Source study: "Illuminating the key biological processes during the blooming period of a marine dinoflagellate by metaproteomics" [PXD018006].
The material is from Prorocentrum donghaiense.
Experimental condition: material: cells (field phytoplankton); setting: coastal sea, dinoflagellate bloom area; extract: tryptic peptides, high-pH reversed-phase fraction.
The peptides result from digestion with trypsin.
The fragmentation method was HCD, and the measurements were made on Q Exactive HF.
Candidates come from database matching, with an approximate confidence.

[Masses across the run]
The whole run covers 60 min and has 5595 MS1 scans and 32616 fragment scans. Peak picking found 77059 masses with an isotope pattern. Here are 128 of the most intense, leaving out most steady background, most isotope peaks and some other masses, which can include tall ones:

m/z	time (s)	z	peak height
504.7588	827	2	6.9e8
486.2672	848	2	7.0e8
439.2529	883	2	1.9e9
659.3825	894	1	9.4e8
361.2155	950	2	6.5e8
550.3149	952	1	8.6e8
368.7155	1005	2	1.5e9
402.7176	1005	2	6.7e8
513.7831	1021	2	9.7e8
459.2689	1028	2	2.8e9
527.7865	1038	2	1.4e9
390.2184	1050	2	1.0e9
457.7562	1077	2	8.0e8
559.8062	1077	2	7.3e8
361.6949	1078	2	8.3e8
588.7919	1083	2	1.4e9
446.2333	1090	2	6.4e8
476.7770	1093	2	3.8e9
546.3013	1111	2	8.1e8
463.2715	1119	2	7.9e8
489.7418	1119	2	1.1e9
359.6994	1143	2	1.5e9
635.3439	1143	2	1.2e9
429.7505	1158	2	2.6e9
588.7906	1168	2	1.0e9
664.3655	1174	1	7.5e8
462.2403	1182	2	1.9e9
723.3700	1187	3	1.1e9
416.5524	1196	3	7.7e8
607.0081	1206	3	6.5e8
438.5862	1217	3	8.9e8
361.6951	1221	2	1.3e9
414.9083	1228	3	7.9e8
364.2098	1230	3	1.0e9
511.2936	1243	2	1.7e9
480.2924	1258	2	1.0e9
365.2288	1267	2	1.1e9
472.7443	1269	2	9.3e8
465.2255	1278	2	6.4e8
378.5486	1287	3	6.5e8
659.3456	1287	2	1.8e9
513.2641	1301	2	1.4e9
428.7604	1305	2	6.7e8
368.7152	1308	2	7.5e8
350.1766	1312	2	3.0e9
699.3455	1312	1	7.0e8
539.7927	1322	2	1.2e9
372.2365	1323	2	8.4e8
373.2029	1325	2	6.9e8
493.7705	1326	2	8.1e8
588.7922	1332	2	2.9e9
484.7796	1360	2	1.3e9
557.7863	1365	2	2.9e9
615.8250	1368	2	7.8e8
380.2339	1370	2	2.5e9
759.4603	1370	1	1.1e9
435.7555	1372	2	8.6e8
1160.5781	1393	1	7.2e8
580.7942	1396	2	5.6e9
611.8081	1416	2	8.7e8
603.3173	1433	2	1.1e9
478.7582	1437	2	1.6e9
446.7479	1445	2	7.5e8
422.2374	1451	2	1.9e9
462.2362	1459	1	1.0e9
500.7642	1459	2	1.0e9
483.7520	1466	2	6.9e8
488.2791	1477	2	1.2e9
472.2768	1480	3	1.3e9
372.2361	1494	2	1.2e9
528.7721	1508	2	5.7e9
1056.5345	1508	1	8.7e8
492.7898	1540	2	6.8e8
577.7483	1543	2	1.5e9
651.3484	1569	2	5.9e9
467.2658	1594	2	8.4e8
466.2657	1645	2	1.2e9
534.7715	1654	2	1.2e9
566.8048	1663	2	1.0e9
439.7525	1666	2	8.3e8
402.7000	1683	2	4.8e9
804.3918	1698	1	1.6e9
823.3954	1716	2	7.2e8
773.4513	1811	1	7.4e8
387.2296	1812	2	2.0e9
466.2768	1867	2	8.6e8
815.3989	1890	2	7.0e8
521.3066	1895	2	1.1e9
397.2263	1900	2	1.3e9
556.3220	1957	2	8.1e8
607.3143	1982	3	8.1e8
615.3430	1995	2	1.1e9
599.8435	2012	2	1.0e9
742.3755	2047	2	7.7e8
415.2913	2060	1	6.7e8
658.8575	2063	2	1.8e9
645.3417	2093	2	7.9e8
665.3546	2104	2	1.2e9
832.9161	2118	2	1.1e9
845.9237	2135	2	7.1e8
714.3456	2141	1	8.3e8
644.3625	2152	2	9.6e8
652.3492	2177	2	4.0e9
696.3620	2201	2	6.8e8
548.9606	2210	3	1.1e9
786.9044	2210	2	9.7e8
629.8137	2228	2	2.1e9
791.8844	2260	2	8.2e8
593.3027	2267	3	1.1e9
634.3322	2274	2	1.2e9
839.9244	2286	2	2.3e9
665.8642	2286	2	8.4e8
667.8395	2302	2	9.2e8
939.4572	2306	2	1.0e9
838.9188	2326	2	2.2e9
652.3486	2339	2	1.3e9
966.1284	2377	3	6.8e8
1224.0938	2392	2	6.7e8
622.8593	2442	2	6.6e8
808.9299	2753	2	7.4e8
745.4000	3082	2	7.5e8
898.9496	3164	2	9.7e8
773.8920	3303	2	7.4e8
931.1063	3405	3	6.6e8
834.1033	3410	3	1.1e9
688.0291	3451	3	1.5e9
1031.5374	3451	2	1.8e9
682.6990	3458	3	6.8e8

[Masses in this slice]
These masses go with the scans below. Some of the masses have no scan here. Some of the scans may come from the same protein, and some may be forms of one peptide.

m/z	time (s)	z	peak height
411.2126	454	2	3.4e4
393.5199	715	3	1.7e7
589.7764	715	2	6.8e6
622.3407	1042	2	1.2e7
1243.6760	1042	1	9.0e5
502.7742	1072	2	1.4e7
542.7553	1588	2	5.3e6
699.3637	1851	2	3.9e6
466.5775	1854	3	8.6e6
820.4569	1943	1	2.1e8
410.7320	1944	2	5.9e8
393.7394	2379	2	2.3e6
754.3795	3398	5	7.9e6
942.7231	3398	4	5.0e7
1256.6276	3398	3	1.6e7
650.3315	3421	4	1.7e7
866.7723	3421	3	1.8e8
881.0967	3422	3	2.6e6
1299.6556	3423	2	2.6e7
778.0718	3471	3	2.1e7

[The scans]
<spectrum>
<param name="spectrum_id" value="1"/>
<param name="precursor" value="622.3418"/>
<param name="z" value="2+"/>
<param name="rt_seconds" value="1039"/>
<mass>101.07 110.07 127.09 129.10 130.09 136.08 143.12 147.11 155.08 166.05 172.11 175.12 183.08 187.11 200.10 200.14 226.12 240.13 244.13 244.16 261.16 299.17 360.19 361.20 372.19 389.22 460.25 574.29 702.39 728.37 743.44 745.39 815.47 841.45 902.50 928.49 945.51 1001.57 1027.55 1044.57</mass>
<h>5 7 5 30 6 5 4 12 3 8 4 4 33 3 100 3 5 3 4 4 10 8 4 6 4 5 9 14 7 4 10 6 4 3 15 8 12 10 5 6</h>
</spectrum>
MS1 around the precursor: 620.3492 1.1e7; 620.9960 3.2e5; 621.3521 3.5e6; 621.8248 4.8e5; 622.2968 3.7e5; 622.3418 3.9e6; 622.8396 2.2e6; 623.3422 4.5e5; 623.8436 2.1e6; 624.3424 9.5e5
Annotation:
147.11: y1 +K
261.16: y2 +N
389.22: y3 +Q
460.25: y4 +A
574.29: y5 +N
745.39: y6 +K(+43.01)
945.51: y8 +SL
1044.57: y9 +V
200.10: b2 +AQ
299.17: b3 +V
129.10: y1-H2O
130.09: y1-NH3
244.13: y2-NH3
372.19: y3-NH3
728.37: y6-NH3
841.45: y7-NH3
928.49: y8-NH3
1027.55: y9-NH3
183.08: b2-NH3
172.11: a2
187.11: internal VS
101.07: Imm-Q
Proposed peptide: AQVSLK(+43.01)NAQNK (prob. 90%)
Protein: Uncharacterized protein (PCOR1329_LOCUS34421, A0ABN9T0N8, Prorocentrum cordatum)

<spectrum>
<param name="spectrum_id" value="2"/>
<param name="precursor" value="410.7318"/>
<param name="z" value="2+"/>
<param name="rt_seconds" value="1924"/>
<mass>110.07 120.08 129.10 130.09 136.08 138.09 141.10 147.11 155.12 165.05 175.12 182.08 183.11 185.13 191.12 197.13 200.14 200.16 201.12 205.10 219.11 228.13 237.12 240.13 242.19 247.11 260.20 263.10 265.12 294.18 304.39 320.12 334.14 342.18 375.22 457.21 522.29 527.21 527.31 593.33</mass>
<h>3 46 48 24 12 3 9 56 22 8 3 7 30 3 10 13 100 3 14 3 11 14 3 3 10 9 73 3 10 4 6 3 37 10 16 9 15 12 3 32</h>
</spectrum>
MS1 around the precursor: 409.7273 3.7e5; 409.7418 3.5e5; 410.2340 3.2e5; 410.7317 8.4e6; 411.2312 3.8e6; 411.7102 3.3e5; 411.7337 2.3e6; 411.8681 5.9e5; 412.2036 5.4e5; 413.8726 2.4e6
Annotation:
147.11: y1 +K
260.20: y2 +I
375.22: y3 +D
522.29: y4 +F
593.33: y5 +A
228.13: b2 +NL
129.10: y1-H2O
130.09: y1-NH3
242.19: y2-H2O
200.14: a2
185.13: internal LA
191.12: internal AF-CO
219.11: internal AF
263.10: internal FD
334.14: internal AFD
120.08: Imm-F
Proposed peptide: NLAFDIK (prob. 99%)
Protein: Uncharacterized protein (PCOR1329_LOCUS34421, A0ABN9T0N8, Prorocentrum cordatum)

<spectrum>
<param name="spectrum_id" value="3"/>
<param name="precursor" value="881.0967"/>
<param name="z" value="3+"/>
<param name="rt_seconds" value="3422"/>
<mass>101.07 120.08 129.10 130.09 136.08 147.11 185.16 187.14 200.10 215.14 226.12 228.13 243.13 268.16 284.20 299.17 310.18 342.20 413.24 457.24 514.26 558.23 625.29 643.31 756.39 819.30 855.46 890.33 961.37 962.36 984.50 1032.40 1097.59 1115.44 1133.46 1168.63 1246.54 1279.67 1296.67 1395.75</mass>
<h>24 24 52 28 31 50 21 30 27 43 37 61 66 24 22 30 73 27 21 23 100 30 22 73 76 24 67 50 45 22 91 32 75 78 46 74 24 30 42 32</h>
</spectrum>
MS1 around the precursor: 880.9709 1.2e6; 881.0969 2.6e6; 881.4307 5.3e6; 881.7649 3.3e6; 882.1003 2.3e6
Annotation:
147.11: y1 +K
310.18: y2 +Y
457.24: y3 +F
514.26: y4 +G
643.31: y5 +E
756.39: y6 +L
855.46: y7 +V
984.50: y8 +E
1097.59: y9 +I
1168.63: y10 +A
1296.67: y11 +Q
1395.75: y12 +V
819.30: b7
890.33: b8 +A
961.37: b9 +A
1032.40: b10 +A
1133.46: b11 +T
1246.54: b12 +I
129.10: y1-H2O
130.09: y1-NH3
625.29: y5-H2O
1115.44: b11-H2O
558.23: b11-H2O++
187.14: internal TI-CO
200.10: internal QA
215.14: internal TI
228.13: internal VQ
243.13: internal IE
299.17: internal VQA
342.20: internal IEV
413.24: internal AIEV
101.07: Imm-Q
120.08: Imm-F
136.08: Imm-Y
Proposed peptide: TDKDDEDAAATIVQAIEVLEGFYK (prob. 99%)
Protein: Uncharacterized protein (PCOR1329_LOCUS1539, A0ABN9PBJ5, Prorocentrum cordatum)

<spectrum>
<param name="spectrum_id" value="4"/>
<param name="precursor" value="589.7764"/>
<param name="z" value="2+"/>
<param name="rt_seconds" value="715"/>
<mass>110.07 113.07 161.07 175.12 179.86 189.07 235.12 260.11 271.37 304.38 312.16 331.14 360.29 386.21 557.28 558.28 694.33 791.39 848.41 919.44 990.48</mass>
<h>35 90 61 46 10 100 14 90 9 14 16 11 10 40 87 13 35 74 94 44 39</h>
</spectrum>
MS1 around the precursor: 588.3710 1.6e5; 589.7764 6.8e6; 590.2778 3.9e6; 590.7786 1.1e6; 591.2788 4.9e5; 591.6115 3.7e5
Annotation:
175.12: y1 +R
386.21: y3 +PN
557.28: y5 +GN
694.33: y6 +H
791.39: y7 +P
848.41: y8 +G
919.44: y9 +A
990.48: y10 +A
189.07: b2 +GM
260.11: b3 +A
331.14: b4 +A
161.07: a2
235.12: internal PH
110.07: Imm-H
Proposed peptide: GMAAGPHGNPNR (prob. 99%)
Protein: Peptidase (PCOR1329_LOCUS8275, A0ABN9Q6M1, Prorocentrum cordatum)

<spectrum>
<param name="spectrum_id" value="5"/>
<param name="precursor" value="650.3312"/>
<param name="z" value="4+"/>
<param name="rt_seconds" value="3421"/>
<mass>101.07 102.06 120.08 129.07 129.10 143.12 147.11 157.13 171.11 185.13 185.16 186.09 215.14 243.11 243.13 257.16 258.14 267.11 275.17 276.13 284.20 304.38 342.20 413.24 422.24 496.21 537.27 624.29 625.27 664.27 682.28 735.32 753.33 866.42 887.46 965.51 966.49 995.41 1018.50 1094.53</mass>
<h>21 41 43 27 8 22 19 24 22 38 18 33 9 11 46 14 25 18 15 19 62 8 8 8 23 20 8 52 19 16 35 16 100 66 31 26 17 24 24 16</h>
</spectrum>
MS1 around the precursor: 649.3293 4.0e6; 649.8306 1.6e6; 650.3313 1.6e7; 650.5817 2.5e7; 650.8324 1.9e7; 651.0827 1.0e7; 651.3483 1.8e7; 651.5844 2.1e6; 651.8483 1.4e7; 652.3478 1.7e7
Annotation:
147.11: y1 +K
275.17: y2 +Q
422.24: y3 +F
537.27: y4 +D
624.29: y5 +S
753.33: y6 +E
866.42: y7 +I
965.51: y8 +V
1094.53: y9 +E
267.11: b2 +EH
496.21: b5 +SAA
625.27: b6 +E
682.28: b7 +G
995.41: b11
129.10: y1-H2O
257.16: y2-H2O
258.14: y2-NH3
664.27: b7-H2O
735.32: b8-H2O
102.06: a1
129.07: internal GA
143.12: internal GI-CO
171.11: internal GI
186.09: internal GQ
215.14: internal LE-CO
243.11: internal GQG
243.13: internal LE
276.13: internal FQ
284.20: internal GII
342.20: internal LEV
413.24: internal GLLE
101.07: Imm-Q
120.08: Imm-F
Proposed peptide: EHSAAEGAGQGIIGLLEVIESDFQK (prob. 99%)
Protein: Uncharacterized protein (PCOR1329_LOCUS34421, A0ABN9T0N8, Prorocentrum cordatum)

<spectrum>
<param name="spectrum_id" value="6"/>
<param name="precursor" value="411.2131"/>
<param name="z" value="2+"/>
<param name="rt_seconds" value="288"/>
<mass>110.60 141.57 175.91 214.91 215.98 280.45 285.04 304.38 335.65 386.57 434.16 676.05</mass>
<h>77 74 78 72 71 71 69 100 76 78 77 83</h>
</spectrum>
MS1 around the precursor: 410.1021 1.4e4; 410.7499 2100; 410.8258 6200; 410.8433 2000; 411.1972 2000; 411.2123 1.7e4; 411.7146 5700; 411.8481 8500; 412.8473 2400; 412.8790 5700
Annotation:
434.16: b4
Proposed peptide: GFDNIQK (prob. 60%); else none of these (prob. 40%)
Protein: Uncharacterized protein (PCOR1329_LOCUS30342, A0ABN9SKH6, Prorocentrum cordatum), if the peptide is right

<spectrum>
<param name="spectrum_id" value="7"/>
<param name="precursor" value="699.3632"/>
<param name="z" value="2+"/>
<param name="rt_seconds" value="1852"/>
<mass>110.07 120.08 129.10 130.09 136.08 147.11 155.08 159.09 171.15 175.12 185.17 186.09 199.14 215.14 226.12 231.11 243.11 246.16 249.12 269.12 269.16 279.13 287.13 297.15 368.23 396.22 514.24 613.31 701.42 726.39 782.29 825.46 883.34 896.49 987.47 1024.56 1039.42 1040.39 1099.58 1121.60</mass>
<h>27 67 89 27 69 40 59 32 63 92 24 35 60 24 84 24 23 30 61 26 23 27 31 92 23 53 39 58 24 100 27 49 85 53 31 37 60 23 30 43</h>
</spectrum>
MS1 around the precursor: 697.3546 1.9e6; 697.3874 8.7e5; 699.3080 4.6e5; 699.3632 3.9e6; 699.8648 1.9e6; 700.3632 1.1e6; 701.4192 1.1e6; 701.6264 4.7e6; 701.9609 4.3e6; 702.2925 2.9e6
Annotation:
175.12: y1 +R
514.24: y4 +SHD
613.31: y5 +V
726.39: y6 +I
825.46: y7 +V
896.49: y8 +A
1024.56: y10 +GA
1121.60: y11 +P
249.12: a2
226.12: internal PGA
297.15: internal PGAA
396.22: internal PGAAV
110.07: Imm-H
120.08: Imm-F
Proposed peptide: EFPGAAVIVSHDR (prob. 99%)
Protein: ABC transporter domain-containing protein (PCOR1329_LOCUS19083, A0ABN9RCJ6, Prorocentrum cordatum)

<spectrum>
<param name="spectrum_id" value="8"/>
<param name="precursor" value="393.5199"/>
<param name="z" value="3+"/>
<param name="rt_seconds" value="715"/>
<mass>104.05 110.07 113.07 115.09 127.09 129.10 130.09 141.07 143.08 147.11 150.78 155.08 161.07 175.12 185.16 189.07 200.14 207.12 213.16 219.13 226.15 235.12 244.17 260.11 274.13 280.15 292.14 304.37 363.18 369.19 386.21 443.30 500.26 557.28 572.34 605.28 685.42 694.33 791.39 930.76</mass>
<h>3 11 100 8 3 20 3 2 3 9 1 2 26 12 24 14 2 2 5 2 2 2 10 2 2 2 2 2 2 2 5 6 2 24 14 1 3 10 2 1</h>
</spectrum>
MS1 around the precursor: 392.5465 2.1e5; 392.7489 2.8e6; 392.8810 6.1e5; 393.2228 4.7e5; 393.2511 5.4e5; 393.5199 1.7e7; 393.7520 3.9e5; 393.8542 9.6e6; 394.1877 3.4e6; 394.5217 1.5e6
The same neutral mass as scan 4, at another charge and at about the same time. The peaks in common include scan 4's b2, b3, y1, y3, y5, y6 and y7.
Annotation:
175.12: y1 +R
386.21: y3 +PN
500.26: y4 +N
557.28: y5 +G
694.33: y6 +H
791.39: y7 +P
189.07: b2 +GM
260.11: b3 +A
369.19: y3-NH3
161.07: a2
292.14: internal GPH
363.18: internal AGPH
104.05: Imm-M
110.07: Imm-H
Proposed peptide: GMAAGPHGNPNR (prob. 99%)
Protein: Peptidase (PCOR1329_LOCUS8275, A0ABN9Q6M1, Prorocentrum cordatum)

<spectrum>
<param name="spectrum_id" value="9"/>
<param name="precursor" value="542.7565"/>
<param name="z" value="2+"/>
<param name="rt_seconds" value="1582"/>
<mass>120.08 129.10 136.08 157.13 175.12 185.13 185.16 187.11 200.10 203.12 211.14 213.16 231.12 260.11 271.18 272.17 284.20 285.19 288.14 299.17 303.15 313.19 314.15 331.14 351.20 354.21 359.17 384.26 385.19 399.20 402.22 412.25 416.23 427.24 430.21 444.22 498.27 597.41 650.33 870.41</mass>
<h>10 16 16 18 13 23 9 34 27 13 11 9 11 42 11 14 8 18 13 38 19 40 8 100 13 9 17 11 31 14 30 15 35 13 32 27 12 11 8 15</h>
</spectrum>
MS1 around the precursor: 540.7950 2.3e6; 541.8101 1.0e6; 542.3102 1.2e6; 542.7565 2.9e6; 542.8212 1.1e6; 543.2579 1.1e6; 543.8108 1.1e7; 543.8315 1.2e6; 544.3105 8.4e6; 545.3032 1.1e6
Annotation:
175.12: y1 +R
650.33: y5
870.41: y7 +GY
187.11: a2
136.08: Imm-Y
Proposed peptide: DVGYTTWSR (prob. 90%)
Protein: Peptidase (PCOR1329_LOCUS8275, A0ABN9Q6M1, Prorocentrum cordatum)

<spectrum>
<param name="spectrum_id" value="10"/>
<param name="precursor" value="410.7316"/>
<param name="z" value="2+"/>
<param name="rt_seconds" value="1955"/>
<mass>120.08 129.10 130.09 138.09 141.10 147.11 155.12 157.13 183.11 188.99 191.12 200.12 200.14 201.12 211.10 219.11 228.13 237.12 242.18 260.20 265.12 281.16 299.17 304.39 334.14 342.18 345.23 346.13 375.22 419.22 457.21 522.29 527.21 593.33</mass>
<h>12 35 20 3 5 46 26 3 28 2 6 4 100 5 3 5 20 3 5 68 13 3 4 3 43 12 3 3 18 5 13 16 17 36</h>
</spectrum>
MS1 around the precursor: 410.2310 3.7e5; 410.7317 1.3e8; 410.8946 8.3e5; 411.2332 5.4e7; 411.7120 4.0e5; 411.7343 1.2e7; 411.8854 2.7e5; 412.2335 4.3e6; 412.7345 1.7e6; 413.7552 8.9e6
The same precursor as scan 2. Recurring here: scan 2's b2, y1, y2, y3, y4 and y5.
Annotation:
147.11: y1 +K
260.20: y2 +I
375.22: y3 +D
522.29: y4 +F
593.33: y5 +A
228.13: b2 +NL
299.17: b3 +A
129.10: y1-H2O
130.09: y1-NH3
242.18: y2-H2O
211.10: b2-NH3
281.16: b3-H2O
200.14: a2
191.12: internal AF-CO
219.11: internal AF
334.14: internal AFD
120.08: Imm-F
Proposed peptide: NLAFDIK (prob. 95%)
Protein: Uncharacterized protein (PCOR1329_LOCUS34421, A0ABN9T0N8, Prorocentrum cordatum)

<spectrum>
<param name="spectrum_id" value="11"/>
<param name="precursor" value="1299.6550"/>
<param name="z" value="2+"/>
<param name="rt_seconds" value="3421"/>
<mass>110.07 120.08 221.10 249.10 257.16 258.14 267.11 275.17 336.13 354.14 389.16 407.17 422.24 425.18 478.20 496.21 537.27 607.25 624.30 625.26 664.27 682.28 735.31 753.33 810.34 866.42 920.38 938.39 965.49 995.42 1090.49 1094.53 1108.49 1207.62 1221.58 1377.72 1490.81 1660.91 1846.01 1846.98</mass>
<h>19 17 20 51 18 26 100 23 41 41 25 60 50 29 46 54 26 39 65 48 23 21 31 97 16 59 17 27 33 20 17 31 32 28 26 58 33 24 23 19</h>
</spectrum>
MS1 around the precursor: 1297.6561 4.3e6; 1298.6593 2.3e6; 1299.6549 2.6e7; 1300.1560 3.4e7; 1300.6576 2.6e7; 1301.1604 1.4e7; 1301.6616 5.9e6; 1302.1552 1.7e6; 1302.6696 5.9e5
The same neutral mass as scan 5, in a different charge state and at about the same time. Recurring here: scan 5's b11, y2, y3, y4, y5, y7, y8 and y9.
Annotation:
275.17: y2 +QK
422.24: y3 +F
537.27: y4 +D
624.30: y5 +S
866.42: y7 +IE
965.49: y8 +V
1094.53: y9 +E
1207.62: y10 +L
1377.72: y12 +GL
1490.81: y13 +I
1660.91: y15 +GI
267.11: b2 +EH
354.14: b3 +S
425.18: b4 +A
496.21: b5 +A
625.26: b6 +E
682.28: b7 +G
810.34: b9 +AG
938.39: b10 +Q
995.42: b11 +G
1108.49: b12 +I
1221.58: b13 +I
257.16: y2-H2O
258.14: y2-NH3
249.10: b2-H2O
336.13: b3-H2O
407.17: b4-H2O
478.20: b5-H2O
607.25: b6-H2O
664.27: b7-H2O
920.38: b10-H2O
1090.49: b12-H2O
110.07: Imm-H
120.08: Imm-F
Proposed peptide: EHSAAEGAGQGIIGLLEVIESDFQK (prob. 99%)
Protein: Uncharacterized protein (PCOR1329_LOCUS34421, A0ABN9T0N8, Prorocentrum cordatum)

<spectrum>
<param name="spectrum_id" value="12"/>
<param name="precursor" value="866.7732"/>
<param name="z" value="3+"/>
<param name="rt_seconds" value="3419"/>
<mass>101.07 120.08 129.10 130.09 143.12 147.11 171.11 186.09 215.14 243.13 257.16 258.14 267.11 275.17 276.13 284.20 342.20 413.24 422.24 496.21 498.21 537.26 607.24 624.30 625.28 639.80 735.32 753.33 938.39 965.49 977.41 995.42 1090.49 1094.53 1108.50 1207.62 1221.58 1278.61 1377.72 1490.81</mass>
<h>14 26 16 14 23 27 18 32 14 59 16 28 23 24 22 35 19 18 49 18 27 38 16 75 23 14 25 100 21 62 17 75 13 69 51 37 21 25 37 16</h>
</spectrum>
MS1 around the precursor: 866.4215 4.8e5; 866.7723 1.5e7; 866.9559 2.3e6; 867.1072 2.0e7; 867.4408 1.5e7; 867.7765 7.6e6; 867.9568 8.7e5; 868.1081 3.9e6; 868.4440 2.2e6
Same neutral mass as scan 5, at another charge and at about the same time. Recurring here: that scan's y1, y2, y3, y4, y5, y6, y8 and y9.
Annotation:
147.11: y1 +K
275.17: y2 +Q
422.24: y3 +F
537.26: y4 +D
624.30: y5 +S
753.33: y6 +E
965.49: y8 +VI
1094.53: y9 +E
1207.62: y10 +L
1377.72: y12 +GL
1490.81: y13 +I
267.11: b2 +EH
496.21: b5 +SAA
938.39: b10
995.42: b11 +G
498.21: b11++
1108.50: b12 +I
1221.58: b13 +I
1278.61: b14 +G
639.80: b14++
129.10: y1-H2O
130.09: y1-NH3
257.16: y2-H2O
258.14: y2-NH3
977.41: b11-H2O
1090.49: b12-H2O
143.12: internal GI-CO
171.11: internal GI
186.09: internal GQ
215.14: internal LE-CO
243.13: internal LE
276.13: internal FQ
284.20: internal GII
342.20: internal LEV
413.24: internal GLLE
101.07: Imm-Q
120.08: Imm-F
Proposed peptide: EHSAAEGAGQGIIGLLEVIESDFQK (prob. 99%)
Protein: Uncharacterized protein (PCOR1329_LOCUS34421, A0ABN9T0N8, Prorocentrum cordatum)

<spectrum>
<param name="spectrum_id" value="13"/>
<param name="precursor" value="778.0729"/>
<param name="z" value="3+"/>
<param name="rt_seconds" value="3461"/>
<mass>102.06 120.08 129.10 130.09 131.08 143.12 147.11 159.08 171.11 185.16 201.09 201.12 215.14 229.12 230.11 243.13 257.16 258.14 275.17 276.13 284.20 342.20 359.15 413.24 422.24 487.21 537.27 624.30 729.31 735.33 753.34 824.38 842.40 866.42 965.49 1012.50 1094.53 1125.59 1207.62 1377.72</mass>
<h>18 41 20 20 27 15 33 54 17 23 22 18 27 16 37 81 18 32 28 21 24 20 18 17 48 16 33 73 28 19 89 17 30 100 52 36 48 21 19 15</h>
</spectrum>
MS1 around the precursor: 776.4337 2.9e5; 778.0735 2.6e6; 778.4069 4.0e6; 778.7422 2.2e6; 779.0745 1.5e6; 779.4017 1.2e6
Against scan 11, this peptide measures about 266.10 Da lighter. Recurring here: scan 11's y3, y4, y5, y7, y8, y9, y10 and y12. Moved by the same mass: that scan's b4 to 159.08 (b2 here), b5 to 230.11 (b3 here), b6 to 359.15 (b4 here), b11 to 729.31 (b9 here), b12 to 842.40 (b10 here).
Annotation:
147.11: y1 +K
275.17: y2 +Q
422.24: y3 +F
537.27: y4 +D
624.30: y5 +S
753.34: y6 +E
866.42: y7 +I
965.49: y8 +V
1094.53: y9 +E
1207.62: y10 +L
1377.72: y12 +GL
159.08: b2 +SA
230.11: b3 +A
359.15: b4 +E
487.21: b6 +GA
729.31: b9 +GQG
842.40: b10 +I
1012.50: b12 +IG
1125.59: b13 +L
129.10: y1-H2O
130.09: y1-NH3
257.16: y2-H2O
258.14: y2-NH3
735.33: y6-H2O
824.38: b10-H2O
131.08: a2
143.12: internal GI-CO
171.11: internal GI
201.09: internal AE
201.12: internal EV-CO
215.14: internal LE-CO
229.12: internal EV
243.13: internal LE
276.13: internal FQ
284.20: internal GII
342.20: internal LEV
413.24: internal GLLE
102.06: Imm-E
120.08: Imm-F
Proposed peptide: SAAEGAGQGIIGLLEVIESDFQK (prob. 99%)
Protein: Uncharacterized protein (PCOR1329_LOCUS34421, A0ABN9T0N8, Prorocentrum cordatum)

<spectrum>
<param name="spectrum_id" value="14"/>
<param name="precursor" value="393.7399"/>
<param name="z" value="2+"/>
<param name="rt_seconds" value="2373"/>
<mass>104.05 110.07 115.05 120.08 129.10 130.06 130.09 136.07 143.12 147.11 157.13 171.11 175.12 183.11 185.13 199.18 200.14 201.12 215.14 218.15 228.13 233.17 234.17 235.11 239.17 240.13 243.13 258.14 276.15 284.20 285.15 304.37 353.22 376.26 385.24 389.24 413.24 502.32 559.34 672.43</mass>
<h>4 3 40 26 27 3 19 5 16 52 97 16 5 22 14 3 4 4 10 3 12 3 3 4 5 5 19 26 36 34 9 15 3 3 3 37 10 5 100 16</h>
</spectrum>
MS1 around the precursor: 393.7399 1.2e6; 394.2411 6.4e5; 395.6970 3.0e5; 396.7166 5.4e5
Annotation:
147.11: y1 +K
276.15: y2 +E
389.24: y3 +L
502.32: y4 +I
559.34: y5 +G
672.43: y6 +I
115.05: b1 +(+43.01)-A
228.13: b2 +I
285.15: b3 +G
129.10: y1-H2O
130.09: y1-NH3
258.14: y2-H2O
200.14: a2
143.12: internal IG-CO
171.11: internal IG
215.14: internal LE-CO
243.13: internal LE
284.20: internal IGI
413.24: internal GILE
Proposed peptide: (+43.01)-AIGILEK (prob. 45%); else (+43.01)-AIGLLEK (prob. 45%)
These differ only by I and L, which have the same mass.
Protein: Uncharacterized protein (PCOR1329_LOCUS34421, A0ABN9T0N8, Prorocentrum cordatum)

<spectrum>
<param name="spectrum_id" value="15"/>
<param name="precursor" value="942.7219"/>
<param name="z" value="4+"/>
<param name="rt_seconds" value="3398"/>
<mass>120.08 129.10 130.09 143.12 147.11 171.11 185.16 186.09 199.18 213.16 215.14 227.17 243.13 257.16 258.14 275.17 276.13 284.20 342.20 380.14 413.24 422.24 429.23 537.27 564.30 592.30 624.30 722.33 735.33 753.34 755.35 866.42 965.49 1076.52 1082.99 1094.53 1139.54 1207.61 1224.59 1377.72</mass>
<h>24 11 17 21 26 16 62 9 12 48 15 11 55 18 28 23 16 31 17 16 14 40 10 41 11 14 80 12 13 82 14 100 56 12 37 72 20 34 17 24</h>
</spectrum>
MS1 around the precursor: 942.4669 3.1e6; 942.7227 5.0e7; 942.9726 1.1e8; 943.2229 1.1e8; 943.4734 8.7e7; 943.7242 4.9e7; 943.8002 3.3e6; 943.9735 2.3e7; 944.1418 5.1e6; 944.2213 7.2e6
Against scan 12, this peptide measures about 1169.56 Da heavier. The peaks in common include scan 12's y3, y4, y5, y6, y8, y9, y10 and y12. Moved by the same mass, divided by the ion's charge: that scan's b11++ to 1082.99 (b21++ here), b14++ to 1224.59 (b24++ here).
Annotation:
147.11: y1 +K
275.17: y2 +Q
422.24: y3 +F
537.27: y4 +D
624.30: y5 +S
753.34: y6 +E
866.42: y7 +I
965.49: y8 +V
1094.53: y9 +E
1207.61: y10 +L
1377.72: y12 +GL
213.16: b2 +VL
1082.99: b21++
722.33: b21+++
1139.54: b22++ +I
1224.59: b24++ +IG
129.10: y1-H2O
130.09: y1-NH3
257.16: y2-H2O
258.14: y2-NH3
735.33: y6-H2O
1076.52: y9-H2O
185.16: a2
143.12: internal GI-CO
171.11: internal GI
186.09: internal GQ
199.18: internal II-CO
215.14: internal LT
227.17: internal II
243.13: internal LE
276.13: internal FQ
284.20: internal GII
342.20: internal LEV
413.24: internal GLLE
429.23: internal VIES
120.08: Imm-F
Proposed peptide: VLTEYYASDKEHSAAEGAGQGIIGLLEVIESDFQK (prob. 90%)
Protein: Uncharacterized protein (PCOR1329_LOCUS34421, A0ABN9T0N8, Prorocentrum cordatum)

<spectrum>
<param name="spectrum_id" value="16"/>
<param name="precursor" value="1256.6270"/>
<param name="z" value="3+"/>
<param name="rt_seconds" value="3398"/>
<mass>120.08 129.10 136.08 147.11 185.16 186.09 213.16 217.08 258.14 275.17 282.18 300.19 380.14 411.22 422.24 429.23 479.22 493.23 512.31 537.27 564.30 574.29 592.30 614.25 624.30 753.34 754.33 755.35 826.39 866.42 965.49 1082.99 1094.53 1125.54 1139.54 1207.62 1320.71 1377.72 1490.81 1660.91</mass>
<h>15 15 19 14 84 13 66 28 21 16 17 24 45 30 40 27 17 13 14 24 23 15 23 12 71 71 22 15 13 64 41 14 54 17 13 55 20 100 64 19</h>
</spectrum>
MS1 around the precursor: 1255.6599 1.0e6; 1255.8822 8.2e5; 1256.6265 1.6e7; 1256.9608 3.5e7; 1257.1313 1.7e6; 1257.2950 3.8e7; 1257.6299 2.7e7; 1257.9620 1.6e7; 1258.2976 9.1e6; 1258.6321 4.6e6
Same neutral mass as scan 15, in a different charge state and at about the same time. The peaks in common include scan 15's y4, y5, y6, y7, y8, y9, y10 and y12.
Annotation:
147.11: y1 +K
275.17: y2 +Q
422.24: y3 +F
537.27: y4 +D
624.30: y5 +S
753.34: y6 +E
866.42: y7 +I
965.49: y8 +V
1094.53: y9 +E
1207.62: y10 +L
1320.71: y11 +L
1377.72: y12 +G
1490.81: y13 +I
1660.91: y15 +GI
213.16: b2 +VL
1082.99: b21++
1139.54: b22++ +I
129.10: y1-H2O
258.14: y2-NH3
185.16: a2
186.09: internal GQ
217.08: internal ES
429.23: internal VIES
120.08: Imm-F
136.08: Imm-Y
Proposed peptide: VLTEYYASDKEHSAAEGAGQGIIGLLEVIESDFQK (prob. 90%)
Protein: Uncharacterized protein (PCOR1329_LOCUS34421, A0ABN9T0N8, Prorocentrum cordatum)

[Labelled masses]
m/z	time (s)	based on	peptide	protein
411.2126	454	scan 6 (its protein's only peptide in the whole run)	GFDNIQK (uncertain)	Uncharacterized protein (A0ABN9SKH6), if the peptide is right (rests on one peptide)
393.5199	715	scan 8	GMAAGPHGNPNR	Peptidase (A0ABN9Q6M1)
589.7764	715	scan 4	GMAAGPHGNPNR	Peptidase (A0ABN9Q6M1)
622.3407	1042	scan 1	AQVSLK(+43.01)NAQNK	Uncharacterized protein (A0ABN9T0N8)
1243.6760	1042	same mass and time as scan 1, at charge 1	AQVSLK(+43.01)NAQNK	Uncharacterized protein (A0ABN9T0N8)
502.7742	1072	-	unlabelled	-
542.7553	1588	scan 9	DVGYTTWSR	Peptidase (A0ABN9Q6M1)
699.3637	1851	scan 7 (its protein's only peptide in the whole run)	EFPGAAVIVSHDR	ABC transporter domain-containing protein (A0ABN9RCJ6) (rests on one peptide)
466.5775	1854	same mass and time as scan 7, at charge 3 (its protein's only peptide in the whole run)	EFPGAAVIVSHDR	ABC transporter domain-containing protein (A0ABN9RCJ6) (rests on one peptide)
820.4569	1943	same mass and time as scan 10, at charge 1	NLAFDIK	Uncharacterized protein (A0ABN9T0N8)
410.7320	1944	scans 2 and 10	NLAFDIK	Uncharacterized protein (A0ABN9T0N8)
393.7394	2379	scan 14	(+43.01)-AIGILEK (I or L uncertain)	Uncharacterized protein (A0ABN9T0N8)
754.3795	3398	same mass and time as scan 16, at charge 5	VLTEYYASDKEHSAAEGAGQGIIGLLEVIESDFQK	Uncharacterized protein (A0ABN9T0N8)
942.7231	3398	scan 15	VLTEYYASDKEHSAAEGAGQGIIGLLEVIESDFQK	Uncharacterized protein (A0ABN9T0N8)
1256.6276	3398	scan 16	VLTEYYASDKEHSAAEGAGQGIIGLLEVIESDFQK	Uncharacterized protein (A0ABN9T0N8)
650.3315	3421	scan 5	EHSAAEGAGQGIIGLLEVIESDFQK	Uncharacterized protein (A0ABN9T0N8)
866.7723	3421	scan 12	EHSAAEGAGQGIIGLLEVIESDFQK	Uncharacterized protein (A0ABN9T0N8)
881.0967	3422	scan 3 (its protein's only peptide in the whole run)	TDKDDEDAAATIVQAIEVLEGFYK	Uncharacterized protein (A0ABN9PBJ5) (rests on one peptide)
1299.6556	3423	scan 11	EHSAAEGAGQGIIGLLEVIESDFQK	Uncharacterized protein (A0ABN9T0N8)
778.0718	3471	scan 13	SAAEGAGQGIIGLLEVIESDFQK	Uncharacterized protein (A0ABN9T0N8)

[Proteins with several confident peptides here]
- Scans 1, 2, 5, 10, 11, 12, 13, 14, 15 and 16: 6 peptides of Uncharacterized protein (PCOR1329_LOCUS34421, A0ABN9T0N8, Prorocentrum cordatum). These scans cover residues 64-70, 142-148, 225-235 and 516-550 of its 678 residues.
- Scans 4, 8 and 9: 2 peptides of Peptidase (PCOR1329_LOCUS8275, A0ABN9Q6M1, Prorocentrum cordatum). These scans cover residues 355-366 and 558-566 of its 644 residues.